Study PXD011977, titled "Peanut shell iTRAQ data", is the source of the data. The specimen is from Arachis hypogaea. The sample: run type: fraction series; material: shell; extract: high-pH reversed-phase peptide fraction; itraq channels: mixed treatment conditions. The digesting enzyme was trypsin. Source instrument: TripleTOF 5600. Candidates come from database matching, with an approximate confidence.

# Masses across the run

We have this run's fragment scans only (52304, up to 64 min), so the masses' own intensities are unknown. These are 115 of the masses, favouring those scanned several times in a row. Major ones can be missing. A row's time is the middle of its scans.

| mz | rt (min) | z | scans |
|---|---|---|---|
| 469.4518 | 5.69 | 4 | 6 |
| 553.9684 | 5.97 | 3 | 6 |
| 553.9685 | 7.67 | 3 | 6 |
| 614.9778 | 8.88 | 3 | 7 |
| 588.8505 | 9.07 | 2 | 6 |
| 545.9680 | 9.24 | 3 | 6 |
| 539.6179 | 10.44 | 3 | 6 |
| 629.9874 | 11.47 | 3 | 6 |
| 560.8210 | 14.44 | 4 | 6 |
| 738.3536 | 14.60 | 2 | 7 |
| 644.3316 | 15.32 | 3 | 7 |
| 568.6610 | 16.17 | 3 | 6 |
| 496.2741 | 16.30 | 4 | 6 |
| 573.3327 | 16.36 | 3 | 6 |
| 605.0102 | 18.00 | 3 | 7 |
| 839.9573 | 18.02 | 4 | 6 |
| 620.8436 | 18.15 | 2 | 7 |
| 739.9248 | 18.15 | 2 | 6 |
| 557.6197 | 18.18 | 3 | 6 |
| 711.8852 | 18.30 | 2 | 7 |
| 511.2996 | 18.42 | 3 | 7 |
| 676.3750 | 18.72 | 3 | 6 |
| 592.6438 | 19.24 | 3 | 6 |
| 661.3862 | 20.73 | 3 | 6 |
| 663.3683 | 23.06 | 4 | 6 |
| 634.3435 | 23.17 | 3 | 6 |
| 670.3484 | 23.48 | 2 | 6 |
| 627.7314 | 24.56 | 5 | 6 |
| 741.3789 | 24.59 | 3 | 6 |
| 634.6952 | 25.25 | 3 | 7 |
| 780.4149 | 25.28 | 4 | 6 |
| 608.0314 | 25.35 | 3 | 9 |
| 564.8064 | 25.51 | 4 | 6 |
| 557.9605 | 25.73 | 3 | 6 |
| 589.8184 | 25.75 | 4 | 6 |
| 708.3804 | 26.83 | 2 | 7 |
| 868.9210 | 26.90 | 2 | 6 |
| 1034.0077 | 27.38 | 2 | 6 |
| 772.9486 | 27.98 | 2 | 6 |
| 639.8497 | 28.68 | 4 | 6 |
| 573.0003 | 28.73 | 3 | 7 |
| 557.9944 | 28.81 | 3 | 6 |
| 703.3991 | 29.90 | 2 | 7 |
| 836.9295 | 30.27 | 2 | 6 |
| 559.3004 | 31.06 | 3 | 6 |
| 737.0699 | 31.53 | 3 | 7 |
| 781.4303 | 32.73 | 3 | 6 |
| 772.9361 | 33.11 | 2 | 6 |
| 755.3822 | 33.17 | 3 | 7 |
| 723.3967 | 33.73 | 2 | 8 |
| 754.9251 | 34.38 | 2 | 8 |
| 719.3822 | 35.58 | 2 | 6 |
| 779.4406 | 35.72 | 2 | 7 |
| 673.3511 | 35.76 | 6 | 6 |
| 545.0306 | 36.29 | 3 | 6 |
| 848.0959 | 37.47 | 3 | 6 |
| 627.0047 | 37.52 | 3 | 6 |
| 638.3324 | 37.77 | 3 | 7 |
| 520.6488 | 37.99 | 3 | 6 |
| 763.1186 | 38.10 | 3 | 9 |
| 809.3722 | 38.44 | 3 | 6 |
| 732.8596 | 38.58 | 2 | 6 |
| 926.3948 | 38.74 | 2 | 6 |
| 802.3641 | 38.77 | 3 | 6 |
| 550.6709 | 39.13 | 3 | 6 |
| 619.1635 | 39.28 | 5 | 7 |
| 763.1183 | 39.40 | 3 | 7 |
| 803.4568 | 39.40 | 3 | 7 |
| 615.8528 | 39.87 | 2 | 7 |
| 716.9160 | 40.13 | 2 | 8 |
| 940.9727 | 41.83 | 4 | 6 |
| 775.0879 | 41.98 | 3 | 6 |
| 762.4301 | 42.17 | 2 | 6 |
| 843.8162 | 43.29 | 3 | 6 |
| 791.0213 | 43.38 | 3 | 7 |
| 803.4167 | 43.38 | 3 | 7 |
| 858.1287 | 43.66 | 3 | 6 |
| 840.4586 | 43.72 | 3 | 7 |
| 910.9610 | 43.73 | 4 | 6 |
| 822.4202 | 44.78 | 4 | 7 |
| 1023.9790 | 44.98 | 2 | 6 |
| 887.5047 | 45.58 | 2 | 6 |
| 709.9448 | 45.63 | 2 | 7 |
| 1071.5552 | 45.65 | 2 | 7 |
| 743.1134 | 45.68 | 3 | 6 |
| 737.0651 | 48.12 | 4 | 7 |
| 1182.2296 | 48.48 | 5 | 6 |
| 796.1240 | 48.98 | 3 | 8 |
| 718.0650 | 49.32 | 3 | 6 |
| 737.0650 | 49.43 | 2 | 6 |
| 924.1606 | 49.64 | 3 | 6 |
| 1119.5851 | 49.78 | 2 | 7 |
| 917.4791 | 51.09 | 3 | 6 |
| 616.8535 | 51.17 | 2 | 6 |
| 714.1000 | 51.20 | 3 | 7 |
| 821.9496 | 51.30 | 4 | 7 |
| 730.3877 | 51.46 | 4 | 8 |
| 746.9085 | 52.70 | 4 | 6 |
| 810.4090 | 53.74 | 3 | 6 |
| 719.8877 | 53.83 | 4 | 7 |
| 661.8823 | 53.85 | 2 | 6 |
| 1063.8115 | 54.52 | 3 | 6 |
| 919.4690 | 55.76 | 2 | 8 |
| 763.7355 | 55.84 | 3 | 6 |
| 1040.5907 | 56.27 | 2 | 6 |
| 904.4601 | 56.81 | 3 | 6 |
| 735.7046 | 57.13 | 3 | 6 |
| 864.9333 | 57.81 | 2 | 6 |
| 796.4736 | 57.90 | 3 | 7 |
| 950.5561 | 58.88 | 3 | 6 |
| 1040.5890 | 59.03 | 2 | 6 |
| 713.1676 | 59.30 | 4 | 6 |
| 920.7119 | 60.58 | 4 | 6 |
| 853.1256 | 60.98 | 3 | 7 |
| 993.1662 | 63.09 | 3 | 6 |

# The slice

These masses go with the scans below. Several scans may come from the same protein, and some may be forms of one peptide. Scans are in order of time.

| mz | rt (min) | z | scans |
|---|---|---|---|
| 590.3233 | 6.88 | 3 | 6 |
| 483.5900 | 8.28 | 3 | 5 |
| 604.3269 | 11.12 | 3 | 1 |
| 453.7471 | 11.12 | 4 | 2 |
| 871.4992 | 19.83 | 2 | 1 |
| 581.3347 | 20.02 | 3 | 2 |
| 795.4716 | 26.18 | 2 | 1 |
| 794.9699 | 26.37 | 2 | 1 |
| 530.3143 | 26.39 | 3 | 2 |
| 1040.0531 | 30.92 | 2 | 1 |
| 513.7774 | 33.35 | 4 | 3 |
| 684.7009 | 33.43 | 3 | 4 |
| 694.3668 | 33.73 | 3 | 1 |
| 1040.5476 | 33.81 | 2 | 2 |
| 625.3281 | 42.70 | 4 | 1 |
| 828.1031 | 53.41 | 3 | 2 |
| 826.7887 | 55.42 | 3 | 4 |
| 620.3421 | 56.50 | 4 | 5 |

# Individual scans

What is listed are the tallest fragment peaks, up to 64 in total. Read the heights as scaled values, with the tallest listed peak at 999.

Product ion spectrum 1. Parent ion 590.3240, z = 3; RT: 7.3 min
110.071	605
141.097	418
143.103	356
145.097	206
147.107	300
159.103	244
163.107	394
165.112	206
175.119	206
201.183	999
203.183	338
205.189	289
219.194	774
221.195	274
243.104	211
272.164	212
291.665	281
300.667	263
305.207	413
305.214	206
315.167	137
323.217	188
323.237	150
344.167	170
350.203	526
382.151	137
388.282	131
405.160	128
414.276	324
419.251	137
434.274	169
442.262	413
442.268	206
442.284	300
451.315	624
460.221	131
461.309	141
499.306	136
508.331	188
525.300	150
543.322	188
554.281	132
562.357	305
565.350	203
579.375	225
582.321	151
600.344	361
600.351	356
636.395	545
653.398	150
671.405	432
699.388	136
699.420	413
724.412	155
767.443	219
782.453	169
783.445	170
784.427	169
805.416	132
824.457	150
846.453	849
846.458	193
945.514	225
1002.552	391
Proposed sequence: (itraq8)-HTGVM(ox)VGMGQK(itraq8)
Chance of being right: 99%
Fragment assignments:
110.07: H immonium
272.16: b2(2+)
291.67: b3-H2O(2+)
305.21: cleaved tag
350.20: b4(2+)
414.28: a1
442.27: b1
451.32: y1
525.30: b2-H2O
543.32: b2
562.36: y2-NH3
579.38: y2
582.32: b3-H2O
600.34: b3
636.40: y3
699.42: b4
767.44: y4
782.45: b5-CH4SO
824.46: y5
846.45: b5
945.51: b6
1002.55: b7

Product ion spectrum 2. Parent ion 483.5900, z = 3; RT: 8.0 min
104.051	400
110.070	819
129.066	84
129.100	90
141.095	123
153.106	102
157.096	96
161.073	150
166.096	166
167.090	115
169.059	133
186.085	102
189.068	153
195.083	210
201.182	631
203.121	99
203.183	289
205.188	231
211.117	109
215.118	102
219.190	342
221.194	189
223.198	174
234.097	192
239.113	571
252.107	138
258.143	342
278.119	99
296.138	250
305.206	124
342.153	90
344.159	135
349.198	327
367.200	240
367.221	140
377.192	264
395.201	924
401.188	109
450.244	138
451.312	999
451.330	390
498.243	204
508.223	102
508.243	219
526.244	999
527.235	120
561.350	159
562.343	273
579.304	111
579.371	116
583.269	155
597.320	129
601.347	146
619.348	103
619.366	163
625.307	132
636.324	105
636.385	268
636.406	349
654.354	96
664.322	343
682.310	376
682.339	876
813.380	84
Relative to scan 1, the neutral mass is about 320.20 Da lighter. Shared peaks include scan 1's y1, y2 and y3. Shifted by that mass: that scan's b5 to 526.24, b6 to 625.31, b7 to 682.34.
Proposed sequence: HTGVMVGMGQK(itraq8)
Chance of being right: 99%
Fragment assignments:
104.05: M immonium
110.07: H immonium
129.10: internal-GV-CO
157.10: internal-GV
161.07: internal-GM-CO
186.09: internal-GQ
189.07: internal-GM
211.12: a2
239.11: b2
258.14: internal-TGV
296.14: b3
377.19: b4-H2O
395.20: b4
451.31: y1
508.24: b5-H2O
526.24: b5
562.34: y2-NH3
579.37: y2
597.32: y9-NH3(2+)
619.37: y3-NH3
625.31: b6
636.41: y3
664.32: b7-H2O
682.34: b7
813.38: b8

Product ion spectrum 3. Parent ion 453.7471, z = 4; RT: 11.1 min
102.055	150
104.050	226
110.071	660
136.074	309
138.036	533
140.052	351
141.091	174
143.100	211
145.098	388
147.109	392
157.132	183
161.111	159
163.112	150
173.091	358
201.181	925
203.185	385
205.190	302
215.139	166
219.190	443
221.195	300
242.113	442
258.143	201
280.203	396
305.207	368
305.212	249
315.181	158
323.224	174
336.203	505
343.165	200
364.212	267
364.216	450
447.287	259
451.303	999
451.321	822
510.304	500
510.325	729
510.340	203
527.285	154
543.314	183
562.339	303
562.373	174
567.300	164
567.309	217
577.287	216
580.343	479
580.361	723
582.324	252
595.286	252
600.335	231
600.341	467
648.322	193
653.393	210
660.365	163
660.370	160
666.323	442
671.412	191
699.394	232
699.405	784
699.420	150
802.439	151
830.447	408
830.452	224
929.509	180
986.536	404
Proposed sequence: (itraq8)-HTGVMVGMDQ(deam)K(itraq8)
Chance of being right: 75%
Could also be: (itraq8)-HTGVMVGMDQK(itraq8) isolated at M+1 (prob. 15%)
Fragment assignments under the best match:
104.05: M immonium
110.07: H immonium
258.14: internal-TGV
305.21: cleaved tag
451.32: y1
543.31: b2
580.36: y2
582.32: b3-H2O
600.34: b3
671.41: a4
699.41: b4
830.45: b5
929.51: b6
986.54: b7

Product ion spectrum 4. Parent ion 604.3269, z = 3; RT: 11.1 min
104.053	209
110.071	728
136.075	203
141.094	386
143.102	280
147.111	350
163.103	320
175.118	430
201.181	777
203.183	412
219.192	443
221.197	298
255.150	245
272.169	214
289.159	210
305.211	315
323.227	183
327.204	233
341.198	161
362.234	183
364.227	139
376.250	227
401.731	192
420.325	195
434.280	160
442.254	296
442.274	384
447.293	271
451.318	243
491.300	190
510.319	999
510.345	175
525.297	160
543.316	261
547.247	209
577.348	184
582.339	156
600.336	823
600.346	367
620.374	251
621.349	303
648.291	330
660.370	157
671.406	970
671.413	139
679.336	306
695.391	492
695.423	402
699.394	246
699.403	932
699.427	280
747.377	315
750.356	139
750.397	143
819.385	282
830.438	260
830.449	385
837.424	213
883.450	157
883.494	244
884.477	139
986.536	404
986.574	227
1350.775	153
Proposed sequence: (itraq8)-HTGVMVGMDQK(itraq8)
Chance of being right: 99%
Fragment assignments:
104.05: M immonium
110.07: H immonium
305.21: cleaved tag
341.20: b4-H2O(2+)
442.27: b1
451.32: y1
543.32: b2
582.34: b3-H2O
600.34: b3
671.41: a4
699.40: b4
830.45: b5
986.54: b7

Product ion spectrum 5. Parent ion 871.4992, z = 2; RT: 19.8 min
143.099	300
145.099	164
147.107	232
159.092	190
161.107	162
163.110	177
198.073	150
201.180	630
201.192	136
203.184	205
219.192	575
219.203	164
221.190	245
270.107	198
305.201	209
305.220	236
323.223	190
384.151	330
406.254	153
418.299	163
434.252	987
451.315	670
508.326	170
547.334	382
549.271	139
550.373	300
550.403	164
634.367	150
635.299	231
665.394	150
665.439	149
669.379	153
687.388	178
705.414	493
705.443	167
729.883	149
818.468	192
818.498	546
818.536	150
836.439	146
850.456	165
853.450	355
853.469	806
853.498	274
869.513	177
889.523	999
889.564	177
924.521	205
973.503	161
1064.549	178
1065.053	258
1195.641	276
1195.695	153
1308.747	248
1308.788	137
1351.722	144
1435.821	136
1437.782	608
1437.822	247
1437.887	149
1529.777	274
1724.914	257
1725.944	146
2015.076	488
Proposed sequence: (itraq8)-EISALAPSSMK(itraq8)
Chance of being right: 99%
Fragment assignments:
406.25: a1
434.25: b1
451.32: y1
547.33: b2
634.37: b3
669.38: y3
687.39: b4-H2O
705.41: b4
818.50: b5
836.44: y5-NH3
853.47: y5
889.52: b6
924.52: y6
1195.64: y9
1308.75: y10

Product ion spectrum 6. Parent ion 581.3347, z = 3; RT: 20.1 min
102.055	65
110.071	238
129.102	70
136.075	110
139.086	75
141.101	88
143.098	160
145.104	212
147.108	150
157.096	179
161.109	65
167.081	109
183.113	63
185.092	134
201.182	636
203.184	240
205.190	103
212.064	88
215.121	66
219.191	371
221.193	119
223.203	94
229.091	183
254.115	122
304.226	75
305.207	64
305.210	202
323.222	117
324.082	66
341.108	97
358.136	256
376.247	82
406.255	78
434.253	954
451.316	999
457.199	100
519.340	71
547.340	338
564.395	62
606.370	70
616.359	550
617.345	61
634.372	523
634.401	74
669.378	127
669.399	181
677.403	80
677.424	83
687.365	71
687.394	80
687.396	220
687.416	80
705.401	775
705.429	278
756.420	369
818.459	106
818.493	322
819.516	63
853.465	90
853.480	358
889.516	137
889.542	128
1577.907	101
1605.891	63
Same neutral mass as scan 5, in a different charge state and at about the same time. The peaks in common include that scan's b1, b2, b3, b4, b5, b6, y1 and y5.
Proposed sequence: (itraq8)-EISALAPSSMK(itraq8)
Chance of being right: 99%
Fragment assignments:
102.06: E immonium
157.10: internal-PS-CO
167.08: internal-PS-H2O
185.09: internal-PS
406.26: a1
434.25: b1
451.32: y1
519.34: a2
547.34: b2
606.37: a3
616.36: b3-H2O
634.37: b3
669.40: y3
687.40: b4-H2O
705.40: b4
756.42: y4
818.49: b5
853.48: y5
889.54: b6

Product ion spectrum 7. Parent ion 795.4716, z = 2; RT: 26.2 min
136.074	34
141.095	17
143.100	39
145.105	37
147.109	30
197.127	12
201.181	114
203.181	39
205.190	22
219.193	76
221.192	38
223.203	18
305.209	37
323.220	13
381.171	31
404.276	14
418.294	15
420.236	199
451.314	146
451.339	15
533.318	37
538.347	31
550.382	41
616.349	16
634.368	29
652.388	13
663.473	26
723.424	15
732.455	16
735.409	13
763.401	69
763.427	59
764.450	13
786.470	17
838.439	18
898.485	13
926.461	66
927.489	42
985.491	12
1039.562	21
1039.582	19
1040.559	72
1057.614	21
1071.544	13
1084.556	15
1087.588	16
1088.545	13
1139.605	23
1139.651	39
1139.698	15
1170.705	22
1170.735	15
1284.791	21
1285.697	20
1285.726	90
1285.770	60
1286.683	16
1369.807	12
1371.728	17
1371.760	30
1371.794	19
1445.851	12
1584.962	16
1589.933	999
Proposed sequence: (itraq8)-DLTEYLVK(itraq8) isolated at M+1
Chance of being right: 99%
Fragment assignments:
136.07: Y immonium
305.21: cleaved tag
420.24: b1
451.31: y1
533.32: b2
550.38: y2
616.35: b3-H2O
634.37: b3
663.47: y3
735.41: a4
763.40: b4
926.46: b5
1039.56: b6
1039.58: y6-NH3
1040.56: b6+i

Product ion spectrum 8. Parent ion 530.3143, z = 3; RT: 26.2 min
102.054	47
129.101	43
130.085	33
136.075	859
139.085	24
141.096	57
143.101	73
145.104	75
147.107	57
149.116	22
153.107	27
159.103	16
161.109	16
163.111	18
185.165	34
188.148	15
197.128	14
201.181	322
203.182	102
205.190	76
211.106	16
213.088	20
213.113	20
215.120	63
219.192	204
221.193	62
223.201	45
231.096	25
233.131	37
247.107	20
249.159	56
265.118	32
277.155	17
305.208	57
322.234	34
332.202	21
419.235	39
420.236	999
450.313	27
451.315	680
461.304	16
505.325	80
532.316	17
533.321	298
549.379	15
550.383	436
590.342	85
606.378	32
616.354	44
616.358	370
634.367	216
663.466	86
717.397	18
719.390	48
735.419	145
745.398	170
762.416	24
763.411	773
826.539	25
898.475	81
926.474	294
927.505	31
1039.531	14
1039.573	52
Proposed sequence: (itraq8)-DLTEYLVK(itraq8)
Chance of being right: 99%
Fragment assignments:
102.05: E immonium
136.08: Y immonium
213.09: internal-TE-H2O
231.10: internal-TE
249.16: internal-YL-CO
277.16: internal-YL
305.21: cleaved tag
420.24: b1
451.32: y1
505.33: a2
533.32: b2
550.38: y2
606.38: a3
616.36: b3-H2O
634.37: b3
663.47: y3
735.42: a4
745.40: b4-H2O
763.41: b4
826.54: y4
898.48: a5
926.47: b5

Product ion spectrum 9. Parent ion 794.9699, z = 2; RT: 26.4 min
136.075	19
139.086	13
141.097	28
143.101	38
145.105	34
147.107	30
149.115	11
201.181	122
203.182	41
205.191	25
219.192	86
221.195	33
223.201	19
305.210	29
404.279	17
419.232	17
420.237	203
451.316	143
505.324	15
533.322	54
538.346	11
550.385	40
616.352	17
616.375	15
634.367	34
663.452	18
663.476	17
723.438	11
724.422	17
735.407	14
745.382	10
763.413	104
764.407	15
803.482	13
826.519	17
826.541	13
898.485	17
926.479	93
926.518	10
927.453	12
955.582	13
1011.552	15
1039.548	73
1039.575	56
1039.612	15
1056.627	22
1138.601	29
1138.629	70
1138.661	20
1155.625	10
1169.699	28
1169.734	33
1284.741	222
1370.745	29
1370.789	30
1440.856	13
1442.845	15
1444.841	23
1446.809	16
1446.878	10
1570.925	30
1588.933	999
Same neutral mass as scan 8, at another charge and at about the same time. Shared peaks include that scan's b2, b3, b4, b5, y1, y2, y3 and y4.
Proposed sequence: (itraq8)-DLTEYLVK(itraq8)
Chance of being right: 99%
Fragment assignments:
136.08: Y immonium
305.21: cleaved tag
420.24: b1
451.32: y1
505.32: a2
533.32: b2
550.39: y2
616.35: b3-H2O
634.37: b3
663.48: y3
763.41: b4
826.54: y4
898.49: a5
926.48: b5
955.58: y5
1039.55: b6
1039.61: y6-NH3
1056.63: y6
1138.63: b7
1169.70: y7
1588.93: parent

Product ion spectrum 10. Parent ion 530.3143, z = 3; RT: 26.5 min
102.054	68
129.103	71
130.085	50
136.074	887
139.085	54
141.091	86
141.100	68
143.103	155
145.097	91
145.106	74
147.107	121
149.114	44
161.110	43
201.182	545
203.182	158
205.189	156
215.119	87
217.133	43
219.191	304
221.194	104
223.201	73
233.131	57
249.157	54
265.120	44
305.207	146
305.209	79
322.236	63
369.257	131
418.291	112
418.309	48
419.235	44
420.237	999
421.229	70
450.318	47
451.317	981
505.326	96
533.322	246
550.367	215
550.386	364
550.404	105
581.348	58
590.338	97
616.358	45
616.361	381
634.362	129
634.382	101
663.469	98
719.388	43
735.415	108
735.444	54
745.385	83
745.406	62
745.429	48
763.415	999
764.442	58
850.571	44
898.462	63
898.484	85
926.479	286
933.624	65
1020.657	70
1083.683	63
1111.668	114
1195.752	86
The same precursor as scan 8 and at about the same time. Shared peaks include that scan's b1, b2, b3, b4, b5, y1, y2 and y3.
Proposed sequence: (itraq8)-DLTEYLVK(itraq8)
Chance of being right: 99%
Fragment assignments:
102.05: E immonium
136.07: Y immonium
420.24: b1
451.32: y1
505.33: a2
533.32: b2
550.39: y2
616.36: b3-H2O
634.36: b3
663.47: y3
735.42: a4
745.41: b4-H2O
763.42: b4
898.48: a5
926.48: b5

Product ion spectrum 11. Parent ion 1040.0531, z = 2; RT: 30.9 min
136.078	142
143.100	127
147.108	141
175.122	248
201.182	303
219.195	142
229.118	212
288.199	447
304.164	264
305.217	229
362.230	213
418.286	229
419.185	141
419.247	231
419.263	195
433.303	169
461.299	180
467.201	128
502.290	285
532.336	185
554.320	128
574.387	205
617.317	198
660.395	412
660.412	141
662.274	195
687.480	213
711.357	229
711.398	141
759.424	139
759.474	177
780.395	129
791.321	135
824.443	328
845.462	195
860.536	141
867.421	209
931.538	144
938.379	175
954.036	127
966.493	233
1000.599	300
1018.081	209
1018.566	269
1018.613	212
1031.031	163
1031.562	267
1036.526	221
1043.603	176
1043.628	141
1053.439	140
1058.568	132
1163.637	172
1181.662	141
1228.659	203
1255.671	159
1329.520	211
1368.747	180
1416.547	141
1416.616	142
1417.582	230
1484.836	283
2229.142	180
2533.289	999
Proposed sequence: (itraq8)-NYELPDGQVITIGAER
Chance of being right: 90%
Fragment assignments:
136.08: Y immonium
304.16: y2
419.26: b1
554.32: a2
711.36: b3
759.42: y7
824.44: b4
1031.03: parent-H2O(2+)
1031.56: parent-NH3(2+)
1036.53: b6
1043.60: y10
1255.67: y12
1368.75: y13

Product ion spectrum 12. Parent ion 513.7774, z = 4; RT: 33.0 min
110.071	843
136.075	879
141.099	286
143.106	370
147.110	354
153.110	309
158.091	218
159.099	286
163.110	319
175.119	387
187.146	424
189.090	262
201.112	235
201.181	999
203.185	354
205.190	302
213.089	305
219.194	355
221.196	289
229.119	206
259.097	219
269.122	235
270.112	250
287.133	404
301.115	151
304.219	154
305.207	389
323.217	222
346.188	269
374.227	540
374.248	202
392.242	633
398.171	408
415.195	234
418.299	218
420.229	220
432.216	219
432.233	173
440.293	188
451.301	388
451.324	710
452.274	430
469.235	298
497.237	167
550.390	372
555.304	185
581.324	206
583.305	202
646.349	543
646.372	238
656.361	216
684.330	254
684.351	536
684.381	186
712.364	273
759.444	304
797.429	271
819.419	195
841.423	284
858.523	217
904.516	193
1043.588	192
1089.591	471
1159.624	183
Proposed sequence: (itraq8)-SYELPDGQVITIGAER
Chance of being right: 99%
Fragment assignments:
136.08: Y immonium
158.09: y1-NH3
175.12: y1
287.13: y2-NH3
301.12: internal-DGQ
392.24: b1
415.20: y4-NH3
432.22: y4
497.24: internal-PDGQV
555.30: b2
646.35: y6
656.36: a3
684.35: b3
759.44: y7
797.43: b4
1043.59: y10

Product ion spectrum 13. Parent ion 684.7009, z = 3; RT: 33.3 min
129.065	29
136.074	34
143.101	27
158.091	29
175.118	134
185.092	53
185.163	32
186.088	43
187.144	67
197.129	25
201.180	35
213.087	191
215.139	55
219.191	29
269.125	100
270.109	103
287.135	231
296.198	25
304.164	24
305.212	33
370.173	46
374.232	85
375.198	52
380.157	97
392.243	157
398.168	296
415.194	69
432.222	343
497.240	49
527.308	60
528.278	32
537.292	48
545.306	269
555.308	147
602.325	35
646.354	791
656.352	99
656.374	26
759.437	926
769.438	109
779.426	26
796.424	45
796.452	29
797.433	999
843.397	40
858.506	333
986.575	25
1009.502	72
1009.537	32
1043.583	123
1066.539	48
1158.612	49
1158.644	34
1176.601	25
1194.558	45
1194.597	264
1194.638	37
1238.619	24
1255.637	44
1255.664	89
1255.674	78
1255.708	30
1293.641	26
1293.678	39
Same neutral mass as scan 12, in a different charge state and at about the same time. Recurring here: that scan's b1, b2, b4, y1, y4, y6, y7 and y10.
Proposed sequence: (itraq8)-SYELPDGQVITIGAER
Chance of being right: 99%
Fragment assignments:
129.07: internal-GA
136.07: Y immonium
158.09: y1-NH3
175.12: y1
185.09: internal-PD-CO
186.09: internal-GQ
187.14: internal-IT-CO
197.13: internal-IT-H2O
213.09: internal-PD
215.14: internal-IT
270.11: internal-PDG
287.14: y2-NH3
304.16: y2
305.21: cleaved tag
375.20: y3
392.24: b1
398.17: internal-PDGQ
415.19: y4-NH3
432.22: y4
497.24: internal-PDGQV
527.31: a2
528.28: y5-NH3
537.29: b2-H2O
545.31: y5
555.31: b2
646.35: y6
656.35: a3
759.44: y7
769.44: a4
779.43: b4-H2O
797.43: b4
858.51: y8
986.58: y9
1009.50: b6
1043.58: y10
1066.54: b7
1158.61: y11
1176.60: b8-H2O
1194.60: b8
1255.66: y12
1293.68: b9

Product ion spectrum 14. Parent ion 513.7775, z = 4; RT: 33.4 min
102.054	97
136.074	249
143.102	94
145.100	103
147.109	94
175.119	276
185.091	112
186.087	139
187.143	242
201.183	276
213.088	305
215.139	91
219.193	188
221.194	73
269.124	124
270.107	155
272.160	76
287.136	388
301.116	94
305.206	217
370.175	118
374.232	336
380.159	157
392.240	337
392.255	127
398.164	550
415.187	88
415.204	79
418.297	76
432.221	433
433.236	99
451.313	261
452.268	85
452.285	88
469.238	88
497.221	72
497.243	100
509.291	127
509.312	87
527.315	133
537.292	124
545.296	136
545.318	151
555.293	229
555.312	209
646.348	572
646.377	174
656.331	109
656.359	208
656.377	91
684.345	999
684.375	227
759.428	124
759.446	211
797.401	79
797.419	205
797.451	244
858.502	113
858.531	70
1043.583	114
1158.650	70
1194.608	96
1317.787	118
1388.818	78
The same neutral mass as scan 13, in a different charge state and at about the same time. The peaks in common include scan 13's b8, y1, y4, y5, y6, y7, y8 and y10.
Proposed sequence: (itraq8)-SYELPDGQVITIGAER
Chance of being right: 99%
Fragment assignments:
102.05: E immonium
136.07: Y immonium
175.12: y1
185.09: internal-PD-CO
186.09: internal-GQ
187.14: internal-IT-CO
213.09: internal-PD
215.14: internal-IT
270.11: internal-PDG
272.16: internal-TIG
287.14: y2-NH3
392.24: b1
398.16: internal-PDGQ
415.19: y4-NH3
432.22: y4
527.32: a2
537.29: b2-H2O
545.30: y5
555.31: b2
646.35: y6
656.36: a3
684.35: b3
759.43: y7
797.42: b4
858.50: y8
1043.58: y10
1194.61: b8

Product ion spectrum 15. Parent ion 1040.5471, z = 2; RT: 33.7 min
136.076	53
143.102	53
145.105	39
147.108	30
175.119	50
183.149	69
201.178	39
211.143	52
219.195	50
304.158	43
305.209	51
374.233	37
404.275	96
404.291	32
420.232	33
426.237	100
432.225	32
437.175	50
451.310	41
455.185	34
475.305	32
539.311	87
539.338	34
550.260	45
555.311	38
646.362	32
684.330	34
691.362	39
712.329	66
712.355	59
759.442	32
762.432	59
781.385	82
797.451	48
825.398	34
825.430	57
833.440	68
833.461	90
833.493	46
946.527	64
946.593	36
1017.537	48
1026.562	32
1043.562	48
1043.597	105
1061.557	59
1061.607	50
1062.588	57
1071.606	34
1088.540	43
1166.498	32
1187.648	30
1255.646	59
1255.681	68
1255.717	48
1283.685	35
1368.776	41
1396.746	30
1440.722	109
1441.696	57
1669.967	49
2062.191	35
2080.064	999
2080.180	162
Compared with scan 11, this peptide measures about 0.99 Da heavier. The peaks in common include that scan's y2, y10, y12 and y13. Moved by the same mass: scan 11's b3 to 712.36, b4 to 825.43.
Proposed sequence: (itraq8)-N(deam)YELPDGQVITIGAER
Chance of being right: 80%
Fragment assignments:
136.08: Y immonium
175.12: y1
304.16: y2
420.23: b1
432.23: y4
555.31: a2
646.36: y6
712.36: b3
759.44: y7
825.43: b4
1026.56: y10-NH3
1043.60: y10
1255.68: y12
1368.78: y13

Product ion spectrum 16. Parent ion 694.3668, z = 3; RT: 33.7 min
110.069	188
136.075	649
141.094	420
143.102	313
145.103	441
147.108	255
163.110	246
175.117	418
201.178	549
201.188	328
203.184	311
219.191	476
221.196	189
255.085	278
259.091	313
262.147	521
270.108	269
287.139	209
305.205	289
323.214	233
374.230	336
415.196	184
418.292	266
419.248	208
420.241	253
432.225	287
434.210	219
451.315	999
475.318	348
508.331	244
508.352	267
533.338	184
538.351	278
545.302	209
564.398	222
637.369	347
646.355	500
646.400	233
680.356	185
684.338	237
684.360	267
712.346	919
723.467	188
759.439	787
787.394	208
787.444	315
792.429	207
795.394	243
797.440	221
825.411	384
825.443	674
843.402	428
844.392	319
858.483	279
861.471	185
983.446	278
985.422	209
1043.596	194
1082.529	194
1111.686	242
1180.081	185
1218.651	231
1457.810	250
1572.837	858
Proposed sequence: (itraq8)-N(deam)YELPDGQVITIGAER isolated at M+1
Chance of being right: 90%
Fragment assignments:
136.08: Y immonium
175.12: y1
270.11: internal-PDG
287.14: y2-NH3
415.20: y4-NH3
420.24: b1
432.23: y4
545.30: y5
646.36: y6
684.36: a3
712.35: b3
759.44: y7
797.44: a4
825.44: b4
1043.60: y10

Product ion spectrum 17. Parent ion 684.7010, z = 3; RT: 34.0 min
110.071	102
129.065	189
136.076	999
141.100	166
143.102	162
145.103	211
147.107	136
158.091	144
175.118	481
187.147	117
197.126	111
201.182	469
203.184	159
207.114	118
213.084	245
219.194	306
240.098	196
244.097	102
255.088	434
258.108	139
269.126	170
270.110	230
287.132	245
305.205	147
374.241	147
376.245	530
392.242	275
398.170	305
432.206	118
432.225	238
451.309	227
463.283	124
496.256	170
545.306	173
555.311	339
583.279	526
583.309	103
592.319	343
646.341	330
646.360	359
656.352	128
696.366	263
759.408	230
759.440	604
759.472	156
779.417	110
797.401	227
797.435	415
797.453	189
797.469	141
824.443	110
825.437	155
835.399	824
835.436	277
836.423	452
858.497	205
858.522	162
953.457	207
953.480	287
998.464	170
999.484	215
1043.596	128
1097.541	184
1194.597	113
The same neutral mass as scan 14, at another charge. The peaks in common include scan 14's b8, y1, y4, y5, y6, y7, y8 and y10.
Proposed sequence: (itraq8)-SYELPDGQVITIGAER
Chance of being right: 99%
Fragment assignments:
136.08: Y immonium
158.09: y1-NH3
175.12: y1
240.10: internal-GAE-H2O
258.11: internal-GAE
270.11: internal-PDG
287.13: y2-NH3
392.24: b1
398.17: internal-PDGQ
432.23: y4
545.31: y5
555.31: b2
646.36: y6
656.35: a3
759.44: y7
779.42: b4-H2O
797.44: b4
858.50: y8
1043.60: y10
1194.60: b8

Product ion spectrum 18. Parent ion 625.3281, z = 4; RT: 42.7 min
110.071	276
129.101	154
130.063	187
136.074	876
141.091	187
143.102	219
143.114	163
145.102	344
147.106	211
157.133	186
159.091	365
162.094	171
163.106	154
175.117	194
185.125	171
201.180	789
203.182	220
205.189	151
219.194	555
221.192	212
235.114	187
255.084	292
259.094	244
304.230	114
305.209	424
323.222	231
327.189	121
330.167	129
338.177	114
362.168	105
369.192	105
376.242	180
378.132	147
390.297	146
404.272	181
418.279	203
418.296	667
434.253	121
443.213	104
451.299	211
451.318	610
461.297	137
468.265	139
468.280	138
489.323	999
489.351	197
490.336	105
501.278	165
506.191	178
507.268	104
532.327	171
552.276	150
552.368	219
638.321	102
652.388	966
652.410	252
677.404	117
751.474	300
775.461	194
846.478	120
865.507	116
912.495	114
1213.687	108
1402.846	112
Proposed sequence: (itraq8)-LAYVALDFDQEM(ox)ETTK(itraq8)
Chance of being right: 90%
Fragment assignments:
136.07: Y immonium
378.13: internal-DFD
390.30: a1
418.30: b1
451.32: y1
506.19: internal-DFDQ
552.37: y2
652.39: b3
751.47: b4

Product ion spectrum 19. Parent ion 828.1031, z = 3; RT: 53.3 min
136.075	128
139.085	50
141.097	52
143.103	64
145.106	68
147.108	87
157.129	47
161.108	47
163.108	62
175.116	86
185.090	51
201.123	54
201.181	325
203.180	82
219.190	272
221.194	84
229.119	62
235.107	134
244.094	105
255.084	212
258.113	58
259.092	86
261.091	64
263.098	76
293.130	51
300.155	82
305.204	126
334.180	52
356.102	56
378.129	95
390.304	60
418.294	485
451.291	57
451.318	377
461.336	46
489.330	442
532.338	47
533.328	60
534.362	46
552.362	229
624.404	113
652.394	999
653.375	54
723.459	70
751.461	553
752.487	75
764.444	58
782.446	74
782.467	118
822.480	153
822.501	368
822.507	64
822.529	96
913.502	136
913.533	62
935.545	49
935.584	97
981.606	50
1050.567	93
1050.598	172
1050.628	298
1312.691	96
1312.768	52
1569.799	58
Compared with scan 18, the neutral mass is about 16.00 Da lighter. Shared peaks include that scan's b1, b3, b4, y1 and y2.
Proposed sequence: (itraq8)-LAYVALDFDQEMETTK(itraq8)
Chance of being right: 99%
Fragment assignments:
136.08: Y immonium
201.12: internal-LD-CO
229.12: internal-LD
235.11: internal-AY
244.09: internal-DQ
261.09: internal-EM
300.16: internal-ALD
378.13: internal-DFD
390.30: a1
418.29: b1
451.32: y1
461.34: a2
489.33: b2
534.36: y2-H2O
552.36: y2
624.40: a3
652.39: b3
751.46: b4
764.44: y4-H2O
782.45: y4
822.50: b5
913.50: y5
935.58: b6
1050.63: b7
1312.69: b9
1569.80: b11

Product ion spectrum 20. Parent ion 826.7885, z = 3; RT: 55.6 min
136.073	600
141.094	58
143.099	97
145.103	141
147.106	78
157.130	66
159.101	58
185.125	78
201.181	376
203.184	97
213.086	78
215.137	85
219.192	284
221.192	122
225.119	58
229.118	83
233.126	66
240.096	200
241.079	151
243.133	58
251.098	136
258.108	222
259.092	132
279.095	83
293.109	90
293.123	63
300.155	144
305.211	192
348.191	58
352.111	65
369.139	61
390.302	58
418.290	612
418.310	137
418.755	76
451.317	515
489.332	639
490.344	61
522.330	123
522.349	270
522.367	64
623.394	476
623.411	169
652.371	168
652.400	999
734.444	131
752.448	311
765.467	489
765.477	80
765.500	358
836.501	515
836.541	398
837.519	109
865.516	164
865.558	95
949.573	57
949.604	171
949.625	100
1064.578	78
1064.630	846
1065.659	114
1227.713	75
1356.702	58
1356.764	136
Proposed sequence: (itraq8)-LAYIALDYEQELETAK(itraq8)
Chance of being right: 99%
Fragment assignments:
136.07: Y immonium
215.14: internal-EL-CO
229.12: internal-LD
240.10: internal-EQ-H2O
243.13: internal-EL
258.11: internal-EQ
279.10: internal-DY
300.16: internal-ALD
305.21: cleaved tag
348.19: internal-AYI
390.30: a1
418.29: b1
451.32: y1
489.33: b2
522.35: y2
623.41: y3
652.40: b3
734.44: y4-H2O
752.45: y4
765.48: b4
865.52: y5
949.60: b6
1064.63: b7
1227.71: b8

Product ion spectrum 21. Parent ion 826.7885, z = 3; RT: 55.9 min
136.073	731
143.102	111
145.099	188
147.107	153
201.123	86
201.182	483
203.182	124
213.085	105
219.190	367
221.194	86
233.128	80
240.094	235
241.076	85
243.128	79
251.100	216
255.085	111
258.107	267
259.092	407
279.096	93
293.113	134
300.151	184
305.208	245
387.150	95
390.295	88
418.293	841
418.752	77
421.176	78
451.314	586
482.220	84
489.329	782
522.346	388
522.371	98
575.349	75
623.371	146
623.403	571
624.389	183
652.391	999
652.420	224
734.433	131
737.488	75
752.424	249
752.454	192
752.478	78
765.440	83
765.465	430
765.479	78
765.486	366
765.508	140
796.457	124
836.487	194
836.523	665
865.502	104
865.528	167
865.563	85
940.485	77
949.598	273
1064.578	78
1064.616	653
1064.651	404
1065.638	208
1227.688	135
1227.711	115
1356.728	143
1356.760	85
Same precursor as scan 20 and at about the same time. Recurring here: scan 20's b6, b7, b8, y1, y2, y3, y4 and y5.
Proposed sequence: (itraq8)-LAYIALDYEQELETAK(itraq8)
Chance of being right: 99%
Fragment assignments:
136.07: Y immonium
240.09: internal-EQ-H2O
251.10: internal-DY-CO
258.11: internal-EQ
279.10: internal-DY
293.11: internal-YE
300.15: internal-ALD
305.21: cleaved tag
387.15: internal-EQE
390.30: a1
418.29: b1
451.31: y1
489.33: b2
522.35: y2
623.40: y3
624.39: a3
652.39: b3
734.43: y4-H2O
737.49: a4
752.45: y4
765.48: b4
836.52: b5
865.53: y5
949.60: b6
1064.62: b7
1227.69: b8
1356.73: b9

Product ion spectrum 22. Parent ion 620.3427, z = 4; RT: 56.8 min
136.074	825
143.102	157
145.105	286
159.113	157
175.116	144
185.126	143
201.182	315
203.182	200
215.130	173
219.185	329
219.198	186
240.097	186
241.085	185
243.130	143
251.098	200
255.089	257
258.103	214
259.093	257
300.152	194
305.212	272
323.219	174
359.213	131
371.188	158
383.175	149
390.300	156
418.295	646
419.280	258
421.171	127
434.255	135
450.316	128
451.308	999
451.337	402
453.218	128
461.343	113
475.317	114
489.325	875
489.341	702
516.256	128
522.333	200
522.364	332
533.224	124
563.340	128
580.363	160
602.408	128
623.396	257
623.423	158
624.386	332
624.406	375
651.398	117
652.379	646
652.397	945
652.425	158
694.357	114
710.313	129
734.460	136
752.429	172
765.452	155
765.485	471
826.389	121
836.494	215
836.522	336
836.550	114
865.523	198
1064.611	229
The same neutral mass as scan 20, at another charge. Shared peaks include that scan's b1, b2, b3, b4, b7, y3 and y5.
Proposed sequence: (itraq8)-LAYIALDYEQELETAK(itraq8)
Chance of being right: 99%
Fragment assignments:
136.07: Y immonium
305.21: cleaved tag
390.30: a1
418.30: b1
421.17: internal-YEQ
461.34: a2
489.34: b2
522.36: y2
623.40: y3
624.41: a3
652.40: b3
765.49: b4
836.52: b5
865.52: y5
1064.61: b7

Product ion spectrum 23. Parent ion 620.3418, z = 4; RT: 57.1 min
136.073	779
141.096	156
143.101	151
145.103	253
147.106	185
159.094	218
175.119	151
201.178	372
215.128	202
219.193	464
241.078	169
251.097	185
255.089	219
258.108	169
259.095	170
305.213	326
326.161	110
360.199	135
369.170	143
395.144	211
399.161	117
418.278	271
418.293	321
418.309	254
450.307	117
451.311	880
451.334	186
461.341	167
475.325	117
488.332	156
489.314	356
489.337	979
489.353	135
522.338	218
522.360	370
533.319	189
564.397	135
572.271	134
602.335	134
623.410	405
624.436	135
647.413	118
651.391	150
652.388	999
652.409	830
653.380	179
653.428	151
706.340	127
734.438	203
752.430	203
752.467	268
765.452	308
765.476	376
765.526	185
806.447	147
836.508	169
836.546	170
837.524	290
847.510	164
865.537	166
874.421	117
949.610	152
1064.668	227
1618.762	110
The same precursor as scan 22 and at about the same time. The peaks in common include scan 22's b1, b2, b3, b4, b5, y2, y3 and y5.
Proposed sequence: (itraq8)-LAYIALDYEQELETAK(itraq8)
Chance of being right: 99%
Fragment assignments:
136.07: Y immonium
305.21: cleaved tag
418.29: b1
451.31: y1
461.34: a2
489.34: b2
522.36: y2
623.41: y3
652.39: b3
734.44: y4-H2O
765.48: b4
836.51: b5
847.51: y5-H2O
865.54: y5
949.61: b6

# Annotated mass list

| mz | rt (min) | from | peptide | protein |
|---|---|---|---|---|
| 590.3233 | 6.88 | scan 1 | (itraq8)-HTGVM(ox)VGMGQK(itraq8) | Actin (A0A445D3V7) |
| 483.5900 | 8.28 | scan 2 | HTGVMVGMGQK(itraq8) | Actin (A0A445D3V7) |
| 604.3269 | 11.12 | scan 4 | (itraq8)-HTGVMVGMDQK(itraq8) | a variant or close relative of Actin (A0A445D3V7) |
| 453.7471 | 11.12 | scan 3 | (itraq8)-HTGVMVGMDQ(deam)K(itraq8) (uncertain) | a variant or close relative of Actin (A0A445D3V7) |
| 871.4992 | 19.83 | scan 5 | (itraq8)-EISALAPSSMK(itraq8) | Actin (A0A445D3V7) |
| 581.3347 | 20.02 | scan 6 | (itraq8)-EISALAPSSMK(itraq8) | Actin (A0A445D3V7) |
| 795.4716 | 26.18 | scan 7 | (itraq8)-DLTEYLVK(itraq8) isolated at M+1 | a variant or close relative of Actin (A0A445D3V7) |
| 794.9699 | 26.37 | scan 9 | (itraq8)-DLTEYLVK(itraq8) | a variant or close relative of Actin (A0A445D3V7) |
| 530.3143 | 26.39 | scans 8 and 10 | (itraq8)-DLTEYLVK(itraq8) | a variant or close relative of Actin (A0A445D3V7) |
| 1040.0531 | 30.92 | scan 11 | (itraq8)-NYELPDGQVITIGAER | a variant or close relative of Actin (A0A445D3V7) |
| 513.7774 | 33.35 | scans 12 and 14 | (itraq8)-SYELPDGQVITIGAER | Actin (A0A445D3V7) |
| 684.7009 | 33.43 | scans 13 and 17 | (itraq8)-SYELPDGQVITIGAER | Actin (A0A445D3V7) |
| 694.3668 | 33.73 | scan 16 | (itraq8)-N(deam)YELPDGQVITIGAER isolated at M+1 | a variant or close relative of Actin (A0A445D3V7) |
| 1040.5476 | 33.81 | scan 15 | (itraq8)-N(deam)YELPDGQVITIGAER (uncertain) | a variant or close relative of Actin (A0A445D3V7), if the peptide is right |
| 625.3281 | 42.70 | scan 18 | (itraq8)-LAYVALDFDQEM(ox)ETTK(itraq8) | a variant or close relative of Actin (A0A445D3V7) |
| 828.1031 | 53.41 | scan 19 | (itraq8)-LAYVALDFDQEMETTK(itraq8) | a variant or close relative of Actin (A0A445D3V7) |
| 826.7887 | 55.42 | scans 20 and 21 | (itraq8)-LAYIALDYEQELETAK(itraq8) | Actin (A0A445D3V7) |
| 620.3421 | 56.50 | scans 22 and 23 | (itraq8)-LAYIALDYEQELETAK(itraq8) | Actin (A0A445D3V7) |

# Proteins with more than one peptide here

- Scans 1, 2, 3, 4, 5, 6, 7, 8, 9, 10, 11, 12, 13, 14, 16, 17, 18, 19, 20, 21, 22 and 23: 8 peptides of Actin (Ahy_A05g023586, A0A445D3V7) or of its close relatives. Scan 15 may belong here too.